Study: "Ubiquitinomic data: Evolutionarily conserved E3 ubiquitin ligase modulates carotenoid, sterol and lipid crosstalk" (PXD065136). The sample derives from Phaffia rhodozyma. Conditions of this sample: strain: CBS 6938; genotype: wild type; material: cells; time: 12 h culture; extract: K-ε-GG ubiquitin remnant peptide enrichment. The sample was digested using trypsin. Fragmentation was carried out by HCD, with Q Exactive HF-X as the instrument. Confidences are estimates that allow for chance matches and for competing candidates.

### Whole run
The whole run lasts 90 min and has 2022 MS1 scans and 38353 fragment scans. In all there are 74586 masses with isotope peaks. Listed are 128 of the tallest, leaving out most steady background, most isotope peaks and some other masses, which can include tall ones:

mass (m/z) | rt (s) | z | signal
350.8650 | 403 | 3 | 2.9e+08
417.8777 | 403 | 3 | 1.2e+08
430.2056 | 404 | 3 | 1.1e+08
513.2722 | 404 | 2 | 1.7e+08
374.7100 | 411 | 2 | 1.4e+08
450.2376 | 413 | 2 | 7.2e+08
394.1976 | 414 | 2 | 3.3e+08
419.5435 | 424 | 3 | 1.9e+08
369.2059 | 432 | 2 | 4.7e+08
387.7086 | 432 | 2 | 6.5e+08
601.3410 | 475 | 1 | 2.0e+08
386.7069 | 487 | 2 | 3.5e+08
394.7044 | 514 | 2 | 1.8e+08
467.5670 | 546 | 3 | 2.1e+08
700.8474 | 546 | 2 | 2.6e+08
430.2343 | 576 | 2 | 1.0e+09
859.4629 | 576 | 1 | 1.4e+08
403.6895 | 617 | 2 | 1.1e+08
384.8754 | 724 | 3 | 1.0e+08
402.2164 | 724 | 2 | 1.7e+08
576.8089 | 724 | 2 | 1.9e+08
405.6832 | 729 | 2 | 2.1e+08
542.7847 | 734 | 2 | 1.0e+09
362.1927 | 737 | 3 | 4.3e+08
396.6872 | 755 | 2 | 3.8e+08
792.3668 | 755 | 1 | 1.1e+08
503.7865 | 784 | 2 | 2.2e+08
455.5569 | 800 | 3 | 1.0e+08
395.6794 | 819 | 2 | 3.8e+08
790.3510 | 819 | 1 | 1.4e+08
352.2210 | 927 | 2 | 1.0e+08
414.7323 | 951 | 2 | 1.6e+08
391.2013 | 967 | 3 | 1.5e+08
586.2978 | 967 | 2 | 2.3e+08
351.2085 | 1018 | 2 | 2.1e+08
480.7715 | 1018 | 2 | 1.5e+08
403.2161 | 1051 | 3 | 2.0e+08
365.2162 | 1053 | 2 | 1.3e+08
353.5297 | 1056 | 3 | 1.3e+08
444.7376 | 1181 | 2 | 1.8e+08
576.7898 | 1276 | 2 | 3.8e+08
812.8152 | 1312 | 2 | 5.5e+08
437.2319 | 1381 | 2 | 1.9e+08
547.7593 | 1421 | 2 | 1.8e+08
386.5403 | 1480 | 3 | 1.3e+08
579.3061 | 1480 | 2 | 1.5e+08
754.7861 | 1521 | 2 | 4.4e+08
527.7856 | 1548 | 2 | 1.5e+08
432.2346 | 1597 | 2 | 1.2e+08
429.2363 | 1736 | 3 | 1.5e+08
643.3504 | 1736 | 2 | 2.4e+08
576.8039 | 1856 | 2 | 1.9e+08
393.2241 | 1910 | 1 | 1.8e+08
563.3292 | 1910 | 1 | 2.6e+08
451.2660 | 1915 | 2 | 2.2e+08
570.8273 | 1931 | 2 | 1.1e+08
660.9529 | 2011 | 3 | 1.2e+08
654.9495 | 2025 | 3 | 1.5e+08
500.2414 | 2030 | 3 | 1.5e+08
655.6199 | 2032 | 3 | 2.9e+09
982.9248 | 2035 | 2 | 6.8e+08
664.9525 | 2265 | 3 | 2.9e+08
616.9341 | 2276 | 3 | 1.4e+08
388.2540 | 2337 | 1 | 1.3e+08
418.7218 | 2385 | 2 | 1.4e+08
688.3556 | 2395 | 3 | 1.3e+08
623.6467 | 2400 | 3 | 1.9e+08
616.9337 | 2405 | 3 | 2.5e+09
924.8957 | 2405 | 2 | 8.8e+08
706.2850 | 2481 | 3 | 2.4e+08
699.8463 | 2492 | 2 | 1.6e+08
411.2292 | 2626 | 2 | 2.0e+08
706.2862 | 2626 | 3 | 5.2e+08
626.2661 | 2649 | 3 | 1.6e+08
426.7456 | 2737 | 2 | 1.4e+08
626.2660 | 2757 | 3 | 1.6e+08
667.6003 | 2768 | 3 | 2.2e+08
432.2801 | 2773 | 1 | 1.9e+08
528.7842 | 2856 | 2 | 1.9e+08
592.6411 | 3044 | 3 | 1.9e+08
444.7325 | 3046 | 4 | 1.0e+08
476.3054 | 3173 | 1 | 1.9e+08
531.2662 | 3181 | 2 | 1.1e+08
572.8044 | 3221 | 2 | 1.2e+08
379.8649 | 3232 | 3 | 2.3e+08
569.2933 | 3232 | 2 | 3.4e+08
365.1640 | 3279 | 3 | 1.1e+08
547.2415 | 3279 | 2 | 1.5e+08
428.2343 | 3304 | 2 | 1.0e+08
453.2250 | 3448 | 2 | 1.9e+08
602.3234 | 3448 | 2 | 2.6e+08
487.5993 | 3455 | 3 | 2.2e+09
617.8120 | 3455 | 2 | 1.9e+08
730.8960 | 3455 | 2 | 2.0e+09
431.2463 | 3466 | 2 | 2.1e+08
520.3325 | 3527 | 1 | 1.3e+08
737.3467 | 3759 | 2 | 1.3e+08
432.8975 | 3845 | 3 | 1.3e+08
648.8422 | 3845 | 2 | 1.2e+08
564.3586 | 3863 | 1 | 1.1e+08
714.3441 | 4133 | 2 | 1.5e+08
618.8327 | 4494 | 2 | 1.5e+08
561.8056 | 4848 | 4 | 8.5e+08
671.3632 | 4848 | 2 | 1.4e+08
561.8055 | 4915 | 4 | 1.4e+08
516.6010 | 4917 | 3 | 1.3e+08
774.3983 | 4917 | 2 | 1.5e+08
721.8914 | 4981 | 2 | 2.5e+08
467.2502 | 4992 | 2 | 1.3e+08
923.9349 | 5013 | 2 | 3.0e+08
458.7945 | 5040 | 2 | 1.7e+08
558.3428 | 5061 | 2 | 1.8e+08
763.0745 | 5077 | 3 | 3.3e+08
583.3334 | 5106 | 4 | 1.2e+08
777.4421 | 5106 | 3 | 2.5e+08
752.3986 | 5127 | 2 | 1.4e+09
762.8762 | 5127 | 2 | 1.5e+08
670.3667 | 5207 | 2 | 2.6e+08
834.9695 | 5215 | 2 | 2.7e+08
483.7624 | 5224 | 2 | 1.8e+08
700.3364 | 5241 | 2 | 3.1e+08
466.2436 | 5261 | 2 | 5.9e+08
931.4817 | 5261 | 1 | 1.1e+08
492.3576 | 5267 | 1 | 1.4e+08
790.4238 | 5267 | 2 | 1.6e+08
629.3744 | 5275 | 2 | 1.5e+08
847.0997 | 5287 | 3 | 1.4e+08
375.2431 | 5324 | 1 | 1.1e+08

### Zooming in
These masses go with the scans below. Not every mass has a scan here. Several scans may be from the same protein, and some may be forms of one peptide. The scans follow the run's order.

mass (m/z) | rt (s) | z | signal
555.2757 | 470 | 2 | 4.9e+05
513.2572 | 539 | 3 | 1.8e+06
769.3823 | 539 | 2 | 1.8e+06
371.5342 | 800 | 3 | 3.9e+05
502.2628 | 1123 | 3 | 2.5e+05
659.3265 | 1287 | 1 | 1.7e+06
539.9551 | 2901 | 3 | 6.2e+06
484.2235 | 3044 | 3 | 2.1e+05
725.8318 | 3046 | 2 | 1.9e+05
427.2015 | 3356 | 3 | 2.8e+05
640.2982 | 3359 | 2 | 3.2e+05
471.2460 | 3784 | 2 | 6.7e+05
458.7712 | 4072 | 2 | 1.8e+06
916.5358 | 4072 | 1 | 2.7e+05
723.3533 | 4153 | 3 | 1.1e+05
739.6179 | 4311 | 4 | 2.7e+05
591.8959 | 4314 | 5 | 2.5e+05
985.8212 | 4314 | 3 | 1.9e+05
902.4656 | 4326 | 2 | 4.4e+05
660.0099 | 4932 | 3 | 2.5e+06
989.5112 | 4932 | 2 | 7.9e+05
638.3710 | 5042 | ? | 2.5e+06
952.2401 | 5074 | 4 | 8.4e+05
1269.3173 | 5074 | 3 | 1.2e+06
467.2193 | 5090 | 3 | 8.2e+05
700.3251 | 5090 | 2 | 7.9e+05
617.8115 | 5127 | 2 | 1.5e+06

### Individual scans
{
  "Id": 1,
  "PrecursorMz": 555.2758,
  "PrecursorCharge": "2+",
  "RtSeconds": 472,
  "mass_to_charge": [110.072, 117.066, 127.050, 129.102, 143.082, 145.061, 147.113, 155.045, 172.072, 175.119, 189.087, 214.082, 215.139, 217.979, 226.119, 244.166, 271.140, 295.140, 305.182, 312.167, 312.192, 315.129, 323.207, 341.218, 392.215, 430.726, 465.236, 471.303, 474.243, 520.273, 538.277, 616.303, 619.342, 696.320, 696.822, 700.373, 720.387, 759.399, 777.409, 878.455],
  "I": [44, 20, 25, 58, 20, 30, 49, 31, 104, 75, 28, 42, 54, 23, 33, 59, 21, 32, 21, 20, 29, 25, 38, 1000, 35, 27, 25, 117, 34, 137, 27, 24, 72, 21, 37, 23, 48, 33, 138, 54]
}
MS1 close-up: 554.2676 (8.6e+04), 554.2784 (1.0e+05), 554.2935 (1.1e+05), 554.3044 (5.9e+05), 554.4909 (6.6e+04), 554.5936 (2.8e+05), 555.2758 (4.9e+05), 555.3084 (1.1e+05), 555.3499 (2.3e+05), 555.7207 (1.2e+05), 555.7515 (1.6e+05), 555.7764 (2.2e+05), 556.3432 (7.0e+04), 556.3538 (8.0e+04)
Leading candidate: GSSTGTVGASGTK
How sure: 0.99
Other contenders: none
Source protein: G-protein beta subunit (A0A0F7SIC4, Phaffia rhodozyma)
Annotated peaks:
y1+: 147.113
y3+: 305.182
y4+: 392.215
y6+: 520.273
y7+: 619.342
y8+: 720.387
y9+: 777.409
y10+: 878.455
b2+: 145.061
y1-H2O+: 129.102
y9-H2O+: 759.399
y10-H2O++: 430.726
y11-H2O++: 474.243
b2-H2O+: 127.050
b3-H2O+: 214.082
b4-H2O+: 315.129
a2+: 117.066

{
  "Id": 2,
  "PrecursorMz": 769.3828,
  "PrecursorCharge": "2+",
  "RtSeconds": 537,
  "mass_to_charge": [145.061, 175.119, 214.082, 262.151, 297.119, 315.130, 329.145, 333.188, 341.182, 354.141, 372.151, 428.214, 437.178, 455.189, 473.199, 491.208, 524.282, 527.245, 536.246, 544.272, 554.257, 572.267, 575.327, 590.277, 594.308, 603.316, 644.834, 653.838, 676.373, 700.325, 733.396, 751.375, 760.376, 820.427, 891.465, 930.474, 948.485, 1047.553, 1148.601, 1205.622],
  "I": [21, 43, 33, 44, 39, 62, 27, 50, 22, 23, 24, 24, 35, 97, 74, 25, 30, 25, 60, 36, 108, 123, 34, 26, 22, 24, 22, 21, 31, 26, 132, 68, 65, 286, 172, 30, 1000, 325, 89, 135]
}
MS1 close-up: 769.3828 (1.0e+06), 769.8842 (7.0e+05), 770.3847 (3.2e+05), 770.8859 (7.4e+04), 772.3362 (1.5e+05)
Relative to scan 1, this peptide measures about 428.21 Da heavier. Recurring here: that scan's b2+. Moved by the same mass: that scan's y1+ to 575.327 (y4+ here), y3+ to 733.396 (y6+ here), y4+ to 820.427 (y7+ here), y6+ to 948.485 (y9+ here), y7+ to 1047.553 (y10+ here).
Leading candidate: GSSTGTVGASGTK(gg)ASR
How sure: 0.99
Other contenders: none
Source protein: G-protein beta subunit (A0A0F7SIC4, Phaffia rhodozyma)
Annotated peaks:
y1+: 175.119
y2+: 262.151
y3+: 333.188
y4+: 575.327
y5+: 676.373
y6+: 733.396
y7+: 820.427
y8+: 891.465
y9+: 948.485
y10+: 1047.553
y10++: 524.282
y11+: 1148.601
y12+: 1205.622
y12++: 603.316
y13++: 653.838
b2+: 145.061
b6+: 491.208
b7+: 590.277
y9-H2O+: 930.474
y12-H2O++: 594.308
y13-H2O++: 644.834
b3-H2O+: 214.082
b4-H2O+: 315.130
b5-H2O+: 372.151
b6-H2O+: 473.199
b7-H2O+: 572.267
b9-H2O+: 700.325
parent-H2O++: 760.376

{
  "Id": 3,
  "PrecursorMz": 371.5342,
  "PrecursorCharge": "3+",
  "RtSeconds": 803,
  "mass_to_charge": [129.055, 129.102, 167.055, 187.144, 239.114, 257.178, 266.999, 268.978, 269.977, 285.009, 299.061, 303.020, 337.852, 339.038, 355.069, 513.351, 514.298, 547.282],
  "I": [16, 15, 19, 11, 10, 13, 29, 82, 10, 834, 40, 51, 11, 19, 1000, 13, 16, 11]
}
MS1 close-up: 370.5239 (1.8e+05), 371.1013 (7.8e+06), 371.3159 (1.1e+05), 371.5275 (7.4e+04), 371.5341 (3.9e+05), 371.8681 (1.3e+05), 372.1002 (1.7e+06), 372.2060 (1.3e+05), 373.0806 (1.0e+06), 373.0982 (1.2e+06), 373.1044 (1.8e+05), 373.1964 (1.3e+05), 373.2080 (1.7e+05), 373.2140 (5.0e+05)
Leading candidate: THMETPIKR
How sure: 0.90
Other contenders: none
Source protein: Uncharacterized conserved protein (A0A0F7SW15, Phaffia rhodozyma)
Annotated peaks:
y4+: 513.351
y4++: 257.178
y8+++: 337.852
b2+: 239.114

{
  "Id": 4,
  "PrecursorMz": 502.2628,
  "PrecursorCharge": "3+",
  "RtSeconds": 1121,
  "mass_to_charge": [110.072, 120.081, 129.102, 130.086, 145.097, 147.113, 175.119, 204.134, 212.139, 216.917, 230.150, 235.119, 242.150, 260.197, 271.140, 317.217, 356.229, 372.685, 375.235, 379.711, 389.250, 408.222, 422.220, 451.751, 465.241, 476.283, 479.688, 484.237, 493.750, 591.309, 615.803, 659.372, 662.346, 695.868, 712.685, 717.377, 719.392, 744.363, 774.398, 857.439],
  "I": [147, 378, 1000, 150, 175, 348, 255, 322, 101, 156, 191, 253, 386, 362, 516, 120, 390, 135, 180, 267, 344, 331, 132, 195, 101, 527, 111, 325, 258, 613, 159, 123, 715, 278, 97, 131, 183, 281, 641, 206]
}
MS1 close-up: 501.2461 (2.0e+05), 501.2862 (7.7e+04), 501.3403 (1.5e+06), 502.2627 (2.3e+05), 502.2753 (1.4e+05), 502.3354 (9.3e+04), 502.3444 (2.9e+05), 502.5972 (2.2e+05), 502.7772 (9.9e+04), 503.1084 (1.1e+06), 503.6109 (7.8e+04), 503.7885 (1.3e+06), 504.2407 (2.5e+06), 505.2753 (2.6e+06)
Leading candidate: SK(gg)REEVADTSLR
How sure: 0.99
Other contenders: none
Source protein: G-protein beta subunit (A0A0F7SIC4, Phaffia rhodozyma)
Annotated peaks:
y1+: 175.119
y3+: 375.235
y4+: 476.283
y5+: 591.309
y6+: 662.346
b5+: 744.363
b5++: 372.685
b6++: 422.220

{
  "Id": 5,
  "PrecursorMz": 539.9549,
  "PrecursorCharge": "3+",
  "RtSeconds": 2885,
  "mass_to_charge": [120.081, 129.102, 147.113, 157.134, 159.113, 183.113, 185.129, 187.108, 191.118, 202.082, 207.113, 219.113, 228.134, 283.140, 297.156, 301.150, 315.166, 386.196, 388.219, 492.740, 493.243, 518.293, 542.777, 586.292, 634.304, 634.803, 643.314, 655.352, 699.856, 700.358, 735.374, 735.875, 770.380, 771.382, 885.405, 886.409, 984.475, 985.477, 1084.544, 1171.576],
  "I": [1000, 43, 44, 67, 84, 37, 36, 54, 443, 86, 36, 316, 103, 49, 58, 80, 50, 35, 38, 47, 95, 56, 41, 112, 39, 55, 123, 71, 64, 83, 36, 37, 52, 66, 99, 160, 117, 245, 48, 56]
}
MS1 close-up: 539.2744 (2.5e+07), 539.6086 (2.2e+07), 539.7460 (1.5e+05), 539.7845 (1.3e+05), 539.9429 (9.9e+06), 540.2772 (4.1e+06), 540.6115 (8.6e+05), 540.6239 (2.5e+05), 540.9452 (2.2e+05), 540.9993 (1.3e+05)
Leading candidate: GHFGPLNTVAVHPSGK
How sure: 0.60
Other contenders: another sequence or form, 0.40
Source protein: Eukaryotic translation initiation factor 3 subunit I (TIF34, A0A0F7SN73, Phaffia rhodozyma), if the peptide is right
Annotated peaks:
y1+: 147.113
y4+: 388.219
y1-H2O+: 129.102
y2-NH3+: 187.108
b13-H2O++: 655.352
NTV-H2O internal: 297.156
NTV internal: 315.166
imm(F): 120.081

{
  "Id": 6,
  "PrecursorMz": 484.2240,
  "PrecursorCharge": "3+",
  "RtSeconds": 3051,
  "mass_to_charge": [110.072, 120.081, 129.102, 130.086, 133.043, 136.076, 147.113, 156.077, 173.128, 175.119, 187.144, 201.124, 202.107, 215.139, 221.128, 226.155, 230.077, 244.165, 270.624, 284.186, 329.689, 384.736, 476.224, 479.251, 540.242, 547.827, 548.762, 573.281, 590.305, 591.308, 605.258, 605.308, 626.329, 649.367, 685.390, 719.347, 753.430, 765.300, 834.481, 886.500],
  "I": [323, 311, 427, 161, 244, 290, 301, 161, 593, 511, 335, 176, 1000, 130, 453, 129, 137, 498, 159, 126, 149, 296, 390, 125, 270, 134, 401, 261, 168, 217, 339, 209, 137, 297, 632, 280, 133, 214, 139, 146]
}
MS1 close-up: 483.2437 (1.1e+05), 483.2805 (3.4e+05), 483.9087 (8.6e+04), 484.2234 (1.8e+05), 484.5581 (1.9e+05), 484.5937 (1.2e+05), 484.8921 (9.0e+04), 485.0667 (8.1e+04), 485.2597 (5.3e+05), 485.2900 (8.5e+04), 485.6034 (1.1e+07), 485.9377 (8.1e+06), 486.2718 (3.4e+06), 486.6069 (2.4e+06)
Leading candidate: LK(gg)GC(cam)LC(cam)EWDR
How sure: 0.85
Other contenders: another sequence or form, 0.15
Source protein: Uncharacterized conserved protein (A0A0F7SW15, Phaffia rhodozyma)
Annotated peaks:
y1+: 175.119
y3+: 476.224
y5+: 765.300
b4+: 573.281
imm(C(cam)): 133.043

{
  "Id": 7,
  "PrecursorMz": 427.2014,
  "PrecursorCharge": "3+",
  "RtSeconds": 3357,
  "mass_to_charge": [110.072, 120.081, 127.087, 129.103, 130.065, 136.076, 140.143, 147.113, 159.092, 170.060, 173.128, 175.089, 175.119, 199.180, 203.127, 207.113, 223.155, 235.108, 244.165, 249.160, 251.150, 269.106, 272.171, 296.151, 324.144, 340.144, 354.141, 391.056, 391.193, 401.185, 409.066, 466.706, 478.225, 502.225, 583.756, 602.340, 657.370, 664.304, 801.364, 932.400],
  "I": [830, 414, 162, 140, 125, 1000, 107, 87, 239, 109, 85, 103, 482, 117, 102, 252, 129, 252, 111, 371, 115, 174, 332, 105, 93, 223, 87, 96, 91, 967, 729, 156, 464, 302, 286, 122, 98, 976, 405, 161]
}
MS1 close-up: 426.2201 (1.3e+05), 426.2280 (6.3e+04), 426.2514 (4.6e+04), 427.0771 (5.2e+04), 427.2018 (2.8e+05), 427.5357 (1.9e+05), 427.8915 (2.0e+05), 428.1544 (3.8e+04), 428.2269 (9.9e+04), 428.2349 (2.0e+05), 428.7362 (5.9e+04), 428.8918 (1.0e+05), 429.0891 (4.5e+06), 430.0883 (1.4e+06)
Leading candidate: IYAMHWSTDR
How sure: 0.99
Other contenders: none
Source protein: G-protein beta subunit (A0A0F7SIC4, Phaffia rhodozyma)
Annotated peaks:
y1+: 175.119
y3+: 391.193
y4+: 478.225
y5+: 664.304
y6+: 801.364
y6++: 401.185
y7+: 932.400
y7++: 466.706
y8++: 502.225
y9++: 583.756
y5-NH3++: 324.144
a2+: 249.160
YA-CO internal: 207.113
YA internal: 235.108
MH internal: 269.106
AMH internal: 340.144
imm(H): 110.072
imm(Y): 136.076
imm(W): 159.092

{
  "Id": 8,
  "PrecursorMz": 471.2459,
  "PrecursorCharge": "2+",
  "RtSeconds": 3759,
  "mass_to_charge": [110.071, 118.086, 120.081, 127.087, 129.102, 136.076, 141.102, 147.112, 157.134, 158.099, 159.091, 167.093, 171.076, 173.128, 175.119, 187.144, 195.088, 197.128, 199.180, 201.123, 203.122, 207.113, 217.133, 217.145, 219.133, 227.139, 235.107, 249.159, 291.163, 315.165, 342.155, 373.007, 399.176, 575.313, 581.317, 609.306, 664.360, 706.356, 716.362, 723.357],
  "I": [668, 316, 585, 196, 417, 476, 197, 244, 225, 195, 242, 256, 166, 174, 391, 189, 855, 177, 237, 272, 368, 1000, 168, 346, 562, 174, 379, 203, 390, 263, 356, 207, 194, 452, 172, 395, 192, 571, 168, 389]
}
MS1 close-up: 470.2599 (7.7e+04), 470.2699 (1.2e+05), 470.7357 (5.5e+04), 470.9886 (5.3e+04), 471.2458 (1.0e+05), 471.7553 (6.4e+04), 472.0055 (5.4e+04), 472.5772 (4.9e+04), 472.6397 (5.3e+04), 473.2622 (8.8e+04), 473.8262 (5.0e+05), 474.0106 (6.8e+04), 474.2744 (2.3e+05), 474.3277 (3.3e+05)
Leading candidate: GHFGPLNTV
How sure: 0.99
Other contenders: none
Source protein: Eukaryotic translation initiation factor 3 subunit I (TIF34, A0A0F7SN73, Phaffia rhodozyma)
Annotated peaks:
y1+: 118.086
y2+: 219.133
b2+: 195.088
b3+: 342.155
b4+: 399.176
b6+: 609.306
b7+: 723.357
y2-H2O+: 201.123
y3-H2O+: 315.165
a2+: 167.093
a6+: 581.317
imm(H): 110.071
imm(F): 120.081

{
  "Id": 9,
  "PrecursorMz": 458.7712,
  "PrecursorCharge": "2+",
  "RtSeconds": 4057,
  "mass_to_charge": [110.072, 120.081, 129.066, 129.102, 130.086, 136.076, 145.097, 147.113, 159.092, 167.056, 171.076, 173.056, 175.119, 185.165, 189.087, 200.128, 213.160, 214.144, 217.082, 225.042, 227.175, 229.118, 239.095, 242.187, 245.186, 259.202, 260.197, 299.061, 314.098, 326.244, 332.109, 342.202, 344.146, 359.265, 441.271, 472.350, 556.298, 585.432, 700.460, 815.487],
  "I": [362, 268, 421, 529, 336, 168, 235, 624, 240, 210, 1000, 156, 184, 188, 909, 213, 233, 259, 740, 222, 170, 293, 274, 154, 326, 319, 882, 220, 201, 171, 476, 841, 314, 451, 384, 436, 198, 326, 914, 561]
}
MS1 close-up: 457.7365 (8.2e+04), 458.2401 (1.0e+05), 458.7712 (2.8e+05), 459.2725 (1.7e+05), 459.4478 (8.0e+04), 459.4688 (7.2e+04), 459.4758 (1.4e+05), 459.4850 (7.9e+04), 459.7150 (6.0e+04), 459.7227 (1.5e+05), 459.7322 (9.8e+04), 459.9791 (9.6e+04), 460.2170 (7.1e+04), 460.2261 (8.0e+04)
Leading candidate: TDDLLVLK
How sure: 0.99
Other contenders: none
Source protein: Eukaryotic translation initiation factor 3 subunit I (TIF34, A0A0F7SN73, Phaffia rhodozyma)
Annotated peaks:
y1+: 147.113
y2+: 260.197
y3+: 359.265
y4+: 472.350
y5+: 585.432
y6+: 700.460
y7+: 815.487
b2+: 217.082
b3+: 332.109
y1-H2O+: 129.102
y1-NH3+: 130.086
y2-H2O+: 242.187
b3-H2O+: 314.098
a2+: 189.087
LV-CO internal: 185.165
LV internal: 213.160
LL internal: 227.175
DL internal: 229.118
LLV internal: 326.244
DLL internal: 342.202
DDL internal: 344.146
DLLV internal: 441.271

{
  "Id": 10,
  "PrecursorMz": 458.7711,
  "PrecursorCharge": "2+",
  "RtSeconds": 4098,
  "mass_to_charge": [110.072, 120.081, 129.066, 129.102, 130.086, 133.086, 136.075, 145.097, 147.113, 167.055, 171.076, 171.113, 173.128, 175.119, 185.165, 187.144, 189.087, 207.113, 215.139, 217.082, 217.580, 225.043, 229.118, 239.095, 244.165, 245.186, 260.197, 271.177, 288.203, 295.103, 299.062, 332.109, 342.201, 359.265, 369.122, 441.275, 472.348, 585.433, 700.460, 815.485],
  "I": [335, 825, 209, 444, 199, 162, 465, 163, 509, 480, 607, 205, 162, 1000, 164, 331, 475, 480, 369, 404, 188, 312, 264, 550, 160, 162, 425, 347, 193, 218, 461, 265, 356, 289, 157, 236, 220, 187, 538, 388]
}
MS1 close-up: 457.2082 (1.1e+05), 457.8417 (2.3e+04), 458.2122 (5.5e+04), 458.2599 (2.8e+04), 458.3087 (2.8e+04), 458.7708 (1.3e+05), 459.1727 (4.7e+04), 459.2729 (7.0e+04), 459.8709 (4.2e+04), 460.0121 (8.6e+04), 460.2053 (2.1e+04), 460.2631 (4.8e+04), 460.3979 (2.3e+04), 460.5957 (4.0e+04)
The same precursor as scan 9. Recurring here: scan 9's b3+, y1+, y2+, y3+, y4+, y5+, y6+ and y7+.
Leading candidate: TDDLLVLK
How sure: 0.99
Other contenders: none
Source protein: Eukaryotic translation initiation factor 3 subunit I (TIF34, A0A0F7SN73, Phaffia rhodozyma)
Annotated peaks:
y1+: 147.113
y2+: 260.197
y3+: 359.265
y4+: 472.348
y5+: 585.433
y6+: 700.460
y7+: 815.485
b2+: 217.082
b3+: 332.109
y1-H2O+: 129.102
y1-NH3+: 130.086
a2+: 189.087
DLL internal: 342.201

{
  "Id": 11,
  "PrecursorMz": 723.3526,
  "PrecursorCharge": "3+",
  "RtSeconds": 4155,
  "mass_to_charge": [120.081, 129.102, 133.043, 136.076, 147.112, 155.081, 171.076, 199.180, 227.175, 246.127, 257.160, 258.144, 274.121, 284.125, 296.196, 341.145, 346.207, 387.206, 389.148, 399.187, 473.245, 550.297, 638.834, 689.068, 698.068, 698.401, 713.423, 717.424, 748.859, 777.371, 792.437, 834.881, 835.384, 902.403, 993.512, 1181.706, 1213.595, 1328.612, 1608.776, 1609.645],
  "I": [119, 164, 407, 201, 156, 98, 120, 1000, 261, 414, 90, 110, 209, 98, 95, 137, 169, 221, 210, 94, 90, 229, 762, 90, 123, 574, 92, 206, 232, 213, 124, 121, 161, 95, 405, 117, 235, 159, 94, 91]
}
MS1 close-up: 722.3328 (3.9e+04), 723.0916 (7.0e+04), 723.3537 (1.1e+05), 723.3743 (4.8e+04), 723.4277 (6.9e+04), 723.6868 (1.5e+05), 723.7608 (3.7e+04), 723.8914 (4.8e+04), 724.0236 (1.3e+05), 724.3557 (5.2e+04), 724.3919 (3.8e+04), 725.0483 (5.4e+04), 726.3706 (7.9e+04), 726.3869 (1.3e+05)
Leading candidate: LIC(cam)LDGPADGYSNK(gg)GFAQK
How sure: 0.99
Other contenders: none
Source protein: Immunoglobulin E-set (A0A0F7SWL5, Phaffia rhodozyma)
Annotated peaks:
y1+: 147.112
y3+: 346.207
y5+: 550.297
y6+: 792.437
y8+: 993.512
y10+: 1213.595
y11+: 1328.612
y13++: 748.859
y14++: 777.371
y15++: 834.881
b2+: 227.175
b3+: 387.206
y1-H2O+: 129.102
y2-H2O+: 257.160
y2-NH3+: 258.144
a2+: 199.180
GP internal: 155.081
IC(cam)-CO internal: 246.127
IC(cam) internal: 274.121
PAD internal: 284.125
DGPA internal: 341.145
C(cam)LD internal: 389.148
imm(F): 120.081
imm(C(cam)): 133.043
imm(Y): 136.076
y15++ isotope: 835.384

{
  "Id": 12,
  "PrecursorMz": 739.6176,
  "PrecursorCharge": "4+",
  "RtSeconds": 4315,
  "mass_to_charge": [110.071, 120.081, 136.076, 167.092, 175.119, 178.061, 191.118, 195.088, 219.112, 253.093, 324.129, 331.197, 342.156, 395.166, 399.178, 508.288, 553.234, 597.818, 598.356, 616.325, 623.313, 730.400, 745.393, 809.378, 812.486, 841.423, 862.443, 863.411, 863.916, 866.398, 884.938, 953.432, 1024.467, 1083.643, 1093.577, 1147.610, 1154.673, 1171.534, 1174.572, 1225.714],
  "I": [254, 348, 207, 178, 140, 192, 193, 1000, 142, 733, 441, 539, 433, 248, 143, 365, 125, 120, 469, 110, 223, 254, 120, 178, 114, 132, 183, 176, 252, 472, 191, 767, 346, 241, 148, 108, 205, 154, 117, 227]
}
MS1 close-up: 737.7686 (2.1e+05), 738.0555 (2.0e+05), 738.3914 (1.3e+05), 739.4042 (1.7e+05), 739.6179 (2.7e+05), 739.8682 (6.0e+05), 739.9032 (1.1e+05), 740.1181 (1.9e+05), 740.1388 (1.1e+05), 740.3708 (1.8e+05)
Compared with scan 8, the neutral mass is about 2013.96 Da heavier. Recurring here: that scan's b2+, b3+ and b4+.
Leading candidate: GHFGPLNTVAVHPSGK(gg)AFASGGEDGYIR
How sure: 0.90
Other contenders: none
Source protein: Eukaryotic translation initiation factor 3 subunit I (TIF34, A0A0F7SN73, Phaffia rhodozyma)
Annotated peaks:
y1+: 175.119
y4+: 508.288
y5+: 623.313
y7+: 809.378
y8+: 866.398
y9+: 953.432
y10+: 1024.467
y11+: 1171.534
y16++: 863.411
b2+: 195.088
b3+: 342.156
b4+: 399.178
b11+: 1093.577
a2+: 167.092
AF-CO internal: 191.118
AF internal: 219.112
imm(H): 110.071
imm(F): 120.081
imm(Y): 136.076
y16++ isotope: 863.916

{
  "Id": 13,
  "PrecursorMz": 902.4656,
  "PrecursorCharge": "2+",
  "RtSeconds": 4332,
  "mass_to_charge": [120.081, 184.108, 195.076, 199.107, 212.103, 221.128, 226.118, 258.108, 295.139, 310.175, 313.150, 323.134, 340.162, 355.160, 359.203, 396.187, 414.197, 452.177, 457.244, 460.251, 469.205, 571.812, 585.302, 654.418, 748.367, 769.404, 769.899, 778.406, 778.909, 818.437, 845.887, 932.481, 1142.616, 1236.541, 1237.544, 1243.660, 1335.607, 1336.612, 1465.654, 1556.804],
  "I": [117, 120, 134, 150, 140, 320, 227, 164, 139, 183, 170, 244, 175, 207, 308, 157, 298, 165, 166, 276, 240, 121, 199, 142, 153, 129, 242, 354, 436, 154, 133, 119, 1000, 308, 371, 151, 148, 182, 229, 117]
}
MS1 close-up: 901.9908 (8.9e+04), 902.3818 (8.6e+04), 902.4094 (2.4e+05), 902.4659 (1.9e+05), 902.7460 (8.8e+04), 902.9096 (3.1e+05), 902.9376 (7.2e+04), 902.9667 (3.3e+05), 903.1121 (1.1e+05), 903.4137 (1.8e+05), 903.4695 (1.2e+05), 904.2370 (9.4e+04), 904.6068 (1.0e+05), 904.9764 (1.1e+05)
Leading candidate: TFPTNTPLNSASITPSR
How sure: 0.90
Other contenders: none
Source protein: Eukaryotic translation initiation factor 3 subunit I (TIF34, A0A0F7SN73, Phaffia rhodozyma)
Annotated peaks:
y3+: 359.203
y4+: 460.251
y8+: 818.437
y9+: 932.481
y11+: 1142.616
y11++: 571.812
y12+: 1243.660
y15++: 778.406
y15-H2O++: 769.404
y15-NH3++: 769.899
a2+: 221.128
PTN-H2O internal: 295.139
PTN internal: 313.150
PTNT internal: 414.197
imm(F): 120.081
y15++ isotope: 778.909

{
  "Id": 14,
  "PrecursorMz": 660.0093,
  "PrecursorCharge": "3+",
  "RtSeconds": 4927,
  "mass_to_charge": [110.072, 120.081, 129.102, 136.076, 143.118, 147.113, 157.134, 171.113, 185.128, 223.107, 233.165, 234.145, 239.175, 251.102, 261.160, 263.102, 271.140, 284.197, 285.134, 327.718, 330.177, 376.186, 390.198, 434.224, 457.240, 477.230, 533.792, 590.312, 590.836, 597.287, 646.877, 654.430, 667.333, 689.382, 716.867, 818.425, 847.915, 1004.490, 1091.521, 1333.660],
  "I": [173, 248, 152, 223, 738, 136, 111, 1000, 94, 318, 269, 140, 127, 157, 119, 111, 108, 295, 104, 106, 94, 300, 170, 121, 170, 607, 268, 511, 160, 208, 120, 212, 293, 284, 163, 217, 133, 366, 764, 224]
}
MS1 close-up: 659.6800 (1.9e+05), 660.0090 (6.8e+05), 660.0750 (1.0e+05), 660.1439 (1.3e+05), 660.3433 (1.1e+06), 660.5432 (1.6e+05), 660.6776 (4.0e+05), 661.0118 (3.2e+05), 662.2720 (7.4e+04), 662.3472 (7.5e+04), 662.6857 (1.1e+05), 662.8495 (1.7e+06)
Leading candidate: VALFDVK(gg)SGEEVLSNEK
How sure: 0.99
Other contenders: none
Source protein: Eukaryotic translation initiation factor 3 subunit I (TIF34, A0A0F7SN73, Phaffia rhodozyma)
Annotated peaks:
y1+: 147.113
y3+: 390.198
y4+: 477.230
y5+: 590.312
y6+: 689.382
y7+: 818.425
y9+: 1004.490
y10+: 1091.521
y11+: 1333.660
y11++: 667.333
y12++: 716.867
y14++: 847.915
b2+: 171.113
b3+: 284.197
y1-H2O+: 129.102
a2+: 143.118
AL-CO internal: 157.134
AL internal: 185.128
LF-CO internal: 233.165
LF internal: 261.160
FD internal: 263.102
K(gg)S internal: 330.177
LFD internal: 376.186
DVK(gg) internal: 457.240
imm(F): 120.081

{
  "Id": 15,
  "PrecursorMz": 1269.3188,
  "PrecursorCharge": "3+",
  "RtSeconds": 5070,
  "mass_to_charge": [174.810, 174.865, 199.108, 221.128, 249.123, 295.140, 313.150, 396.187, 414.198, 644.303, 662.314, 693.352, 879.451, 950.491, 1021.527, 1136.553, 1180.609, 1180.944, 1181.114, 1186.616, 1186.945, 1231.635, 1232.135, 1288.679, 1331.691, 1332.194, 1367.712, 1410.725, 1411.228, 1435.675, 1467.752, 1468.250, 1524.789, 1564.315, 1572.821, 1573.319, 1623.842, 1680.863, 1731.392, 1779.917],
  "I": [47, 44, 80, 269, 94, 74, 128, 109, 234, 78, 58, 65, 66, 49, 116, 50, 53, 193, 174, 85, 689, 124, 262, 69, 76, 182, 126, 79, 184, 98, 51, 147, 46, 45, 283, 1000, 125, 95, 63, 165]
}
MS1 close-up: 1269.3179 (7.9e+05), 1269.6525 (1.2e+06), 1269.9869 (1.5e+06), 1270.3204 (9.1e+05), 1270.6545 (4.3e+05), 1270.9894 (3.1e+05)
Leading candidate: TFPTNTPLNSASITPSRPYVILGGGQDAASVTTTSQR
How sure: 0.90
Other contenders: none
Source protein: Eukaryotic translation initiation factor 3 subunit I (TIF34, A0A0F7SN73, Phaffia rhodozyma)
Annotated peaks:
y6+: 693.352
y8+: 879.451
y9+: 950.491
y10+: 1021.527
y11+: 1136.553
y15+: 1435.675
y23++: 1181.114
y24++: 1231.635
y26++: 1331.691
y28++: 1410.725
y29++: 1467.752
y31++: 1572.821
y35+++: 1186.616
b2+: 249.123
b6+: 662.314
y31-NH3++: 1564.315
b6-H2O+: 644.303
a2+: 221.128
PTN-H2O internal: 295.140
PTN internal: 313.150
PTNT internal: 414.198
y24++ isotope: 1232.135
y26++ isotope: 1332.194
y28++ isotope: 1411.228
y29++ isotope: 1468.250
y31++ isotope: 1573.319

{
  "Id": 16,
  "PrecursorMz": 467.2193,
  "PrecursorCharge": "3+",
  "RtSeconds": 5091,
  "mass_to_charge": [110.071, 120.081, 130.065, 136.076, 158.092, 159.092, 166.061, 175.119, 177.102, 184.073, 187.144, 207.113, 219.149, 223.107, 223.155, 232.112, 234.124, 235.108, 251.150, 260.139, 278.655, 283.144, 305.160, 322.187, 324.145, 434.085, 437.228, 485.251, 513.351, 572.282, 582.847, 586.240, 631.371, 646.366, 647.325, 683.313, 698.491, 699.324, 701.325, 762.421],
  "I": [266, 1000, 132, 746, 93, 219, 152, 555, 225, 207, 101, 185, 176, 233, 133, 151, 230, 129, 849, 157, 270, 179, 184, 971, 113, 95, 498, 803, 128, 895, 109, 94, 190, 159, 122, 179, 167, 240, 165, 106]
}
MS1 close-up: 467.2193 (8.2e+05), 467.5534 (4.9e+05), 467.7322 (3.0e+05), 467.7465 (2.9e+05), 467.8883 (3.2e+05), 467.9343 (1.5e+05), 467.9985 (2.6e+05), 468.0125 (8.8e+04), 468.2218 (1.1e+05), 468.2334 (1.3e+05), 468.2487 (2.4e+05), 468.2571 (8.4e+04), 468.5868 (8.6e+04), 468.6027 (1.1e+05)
Leading candidate: LHWFDESYFR
How sure: 0.99
Other contenders: none
Source protein: Eukaryotic translation initiation factor 3 subunit I (TIF34, A0A0F7SN73, Phaffia rhodozyma)
Annotated peaks:
y1+: 175.119
y2+: 322.187
y3+: 485.251
y4+: 572.282
y5+: 701.325
b2+: 251.150
b3+: 437.228
b5+: 699.324
y1-NH3+: 158.092
y2-NH3+: 305.160
y5-H2O+: 683.313
a2+: 223.155
HW internal: 324.145
HWFD internal: 586.240
imm(H): 110.071
imm(F): 120.081
imm(Y): 136.076
imm(W): 159.092

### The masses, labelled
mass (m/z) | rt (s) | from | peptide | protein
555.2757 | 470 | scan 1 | GSSTGTVGASGTK | G-protein beta subunit (A0A0F7SIC4)
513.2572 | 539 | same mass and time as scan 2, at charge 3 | GSSTGTVGASGTK(gg)ASR | G-protein beta subunit (A0A0F7SIC4)
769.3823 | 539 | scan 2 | GSSTGTVGASGTK(gg)ASR | G-protein beta subunit (A0A0F7SIC4)
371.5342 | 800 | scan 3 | THMETPIKR | Uncharacterized conserved protein (A0A0F7SW15)
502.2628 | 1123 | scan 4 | SK(gg)REEVADTSLR | G-protein beta subunit (A0A0F7SIC4)
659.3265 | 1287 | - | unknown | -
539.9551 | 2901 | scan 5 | GHFGPLNTVAVHPSGK (uncertain) | TIF34, if the peptide is right
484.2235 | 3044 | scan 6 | LK(gg)GC(cam)LC(cam)EWDR | Uncharacterized conserved protein (A0A0F7SW15)
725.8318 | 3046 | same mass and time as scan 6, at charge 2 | LK(gg)GC(cam)LC(cam)EWDR | Uncharacterized conserved protein (A0A0F7SW15)
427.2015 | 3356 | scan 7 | IYAMHWSTDR | G-protein beta subunit (A0A0F7SIC4)
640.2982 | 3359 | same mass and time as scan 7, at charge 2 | IYAMHWSTDR | G-protein beta subunit (A0A0F7SIC4)
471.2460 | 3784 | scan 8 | GHFGPLNTV | TIF34
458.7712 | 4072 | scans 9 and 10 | TDDLLVLK | TIF34
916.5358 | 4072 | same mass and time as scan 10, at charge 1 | TDDLLVLK | TIF34
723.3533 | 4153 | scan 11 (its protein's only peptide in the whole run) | LIC(cam)LDGPADGYSNK(gg)GFAQK | Immunoglobulin E-set (A0A0F7SWL5) (rests on one peptide)
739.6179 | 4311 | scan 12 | GHFGPLNTVAVHPSGK(gg)AFASGGEDGYIR | TIF34
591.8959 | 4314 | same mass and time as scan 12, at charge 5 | GHFGPLNTVAVHPSGK(gg)AFASGGEDGYIR | TIF34
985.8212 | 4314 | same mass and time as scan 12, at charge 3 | GHFGPLNTVAVHPSGK(gg)AFASGGEDGYIR | TIF34
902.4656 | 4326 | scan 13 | TFPTNTPLNSASITPSR | TIF34
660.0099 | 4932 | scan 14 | VALFDVK(gg)SGEEVLSNEK | TIF34
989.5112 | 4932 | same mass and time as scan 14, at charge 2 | VALFDVK(gg)SGEEVLSNEK | TIF34
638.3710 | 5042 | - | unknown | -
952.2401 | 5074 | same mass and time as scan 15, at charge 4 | TFPTNTPLNSASITPSRPYVILGGGQDAASVTTTSQR | TIF34
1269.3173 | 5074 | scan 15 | TFPTNTPLNSASITPSRPYVILGGGQDAASVTTTSQR | TIF34
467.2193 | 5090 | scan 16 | LHWFDESYFR | TIF34
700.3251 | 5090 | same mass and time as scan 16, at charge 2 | LHWFDESYFR | TIF34
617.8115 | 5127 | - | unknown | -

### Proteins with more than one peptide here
- Scans 1, 2, 4 and 7: 4 peptides of G-protein beta subunit (A0A0F7SIC4, Phaffia rhodozyma). These scans cover residues 74-85, 112-121 and 182-197 of its 400 residues.
- Scans 3 and 6: 2 peptides of Uncharacterized conserved protein (A0A0F7SW15, Phaffia rhodozyma). These scans cover residues 637-645 and 1093-1102 of its 1108 residues.
- Scans 8, 9, 10, 12, 13, 14, 15 and 16: 7 peptides of Eukaryotic translation initiation factor 3 subunit I (TIF34, A0A0F7SN73, Phaffia rhodozyma). These scans cover residues 171-187, 219-263 and 285-322 of its 333 residues. Scan 5 may belong here too.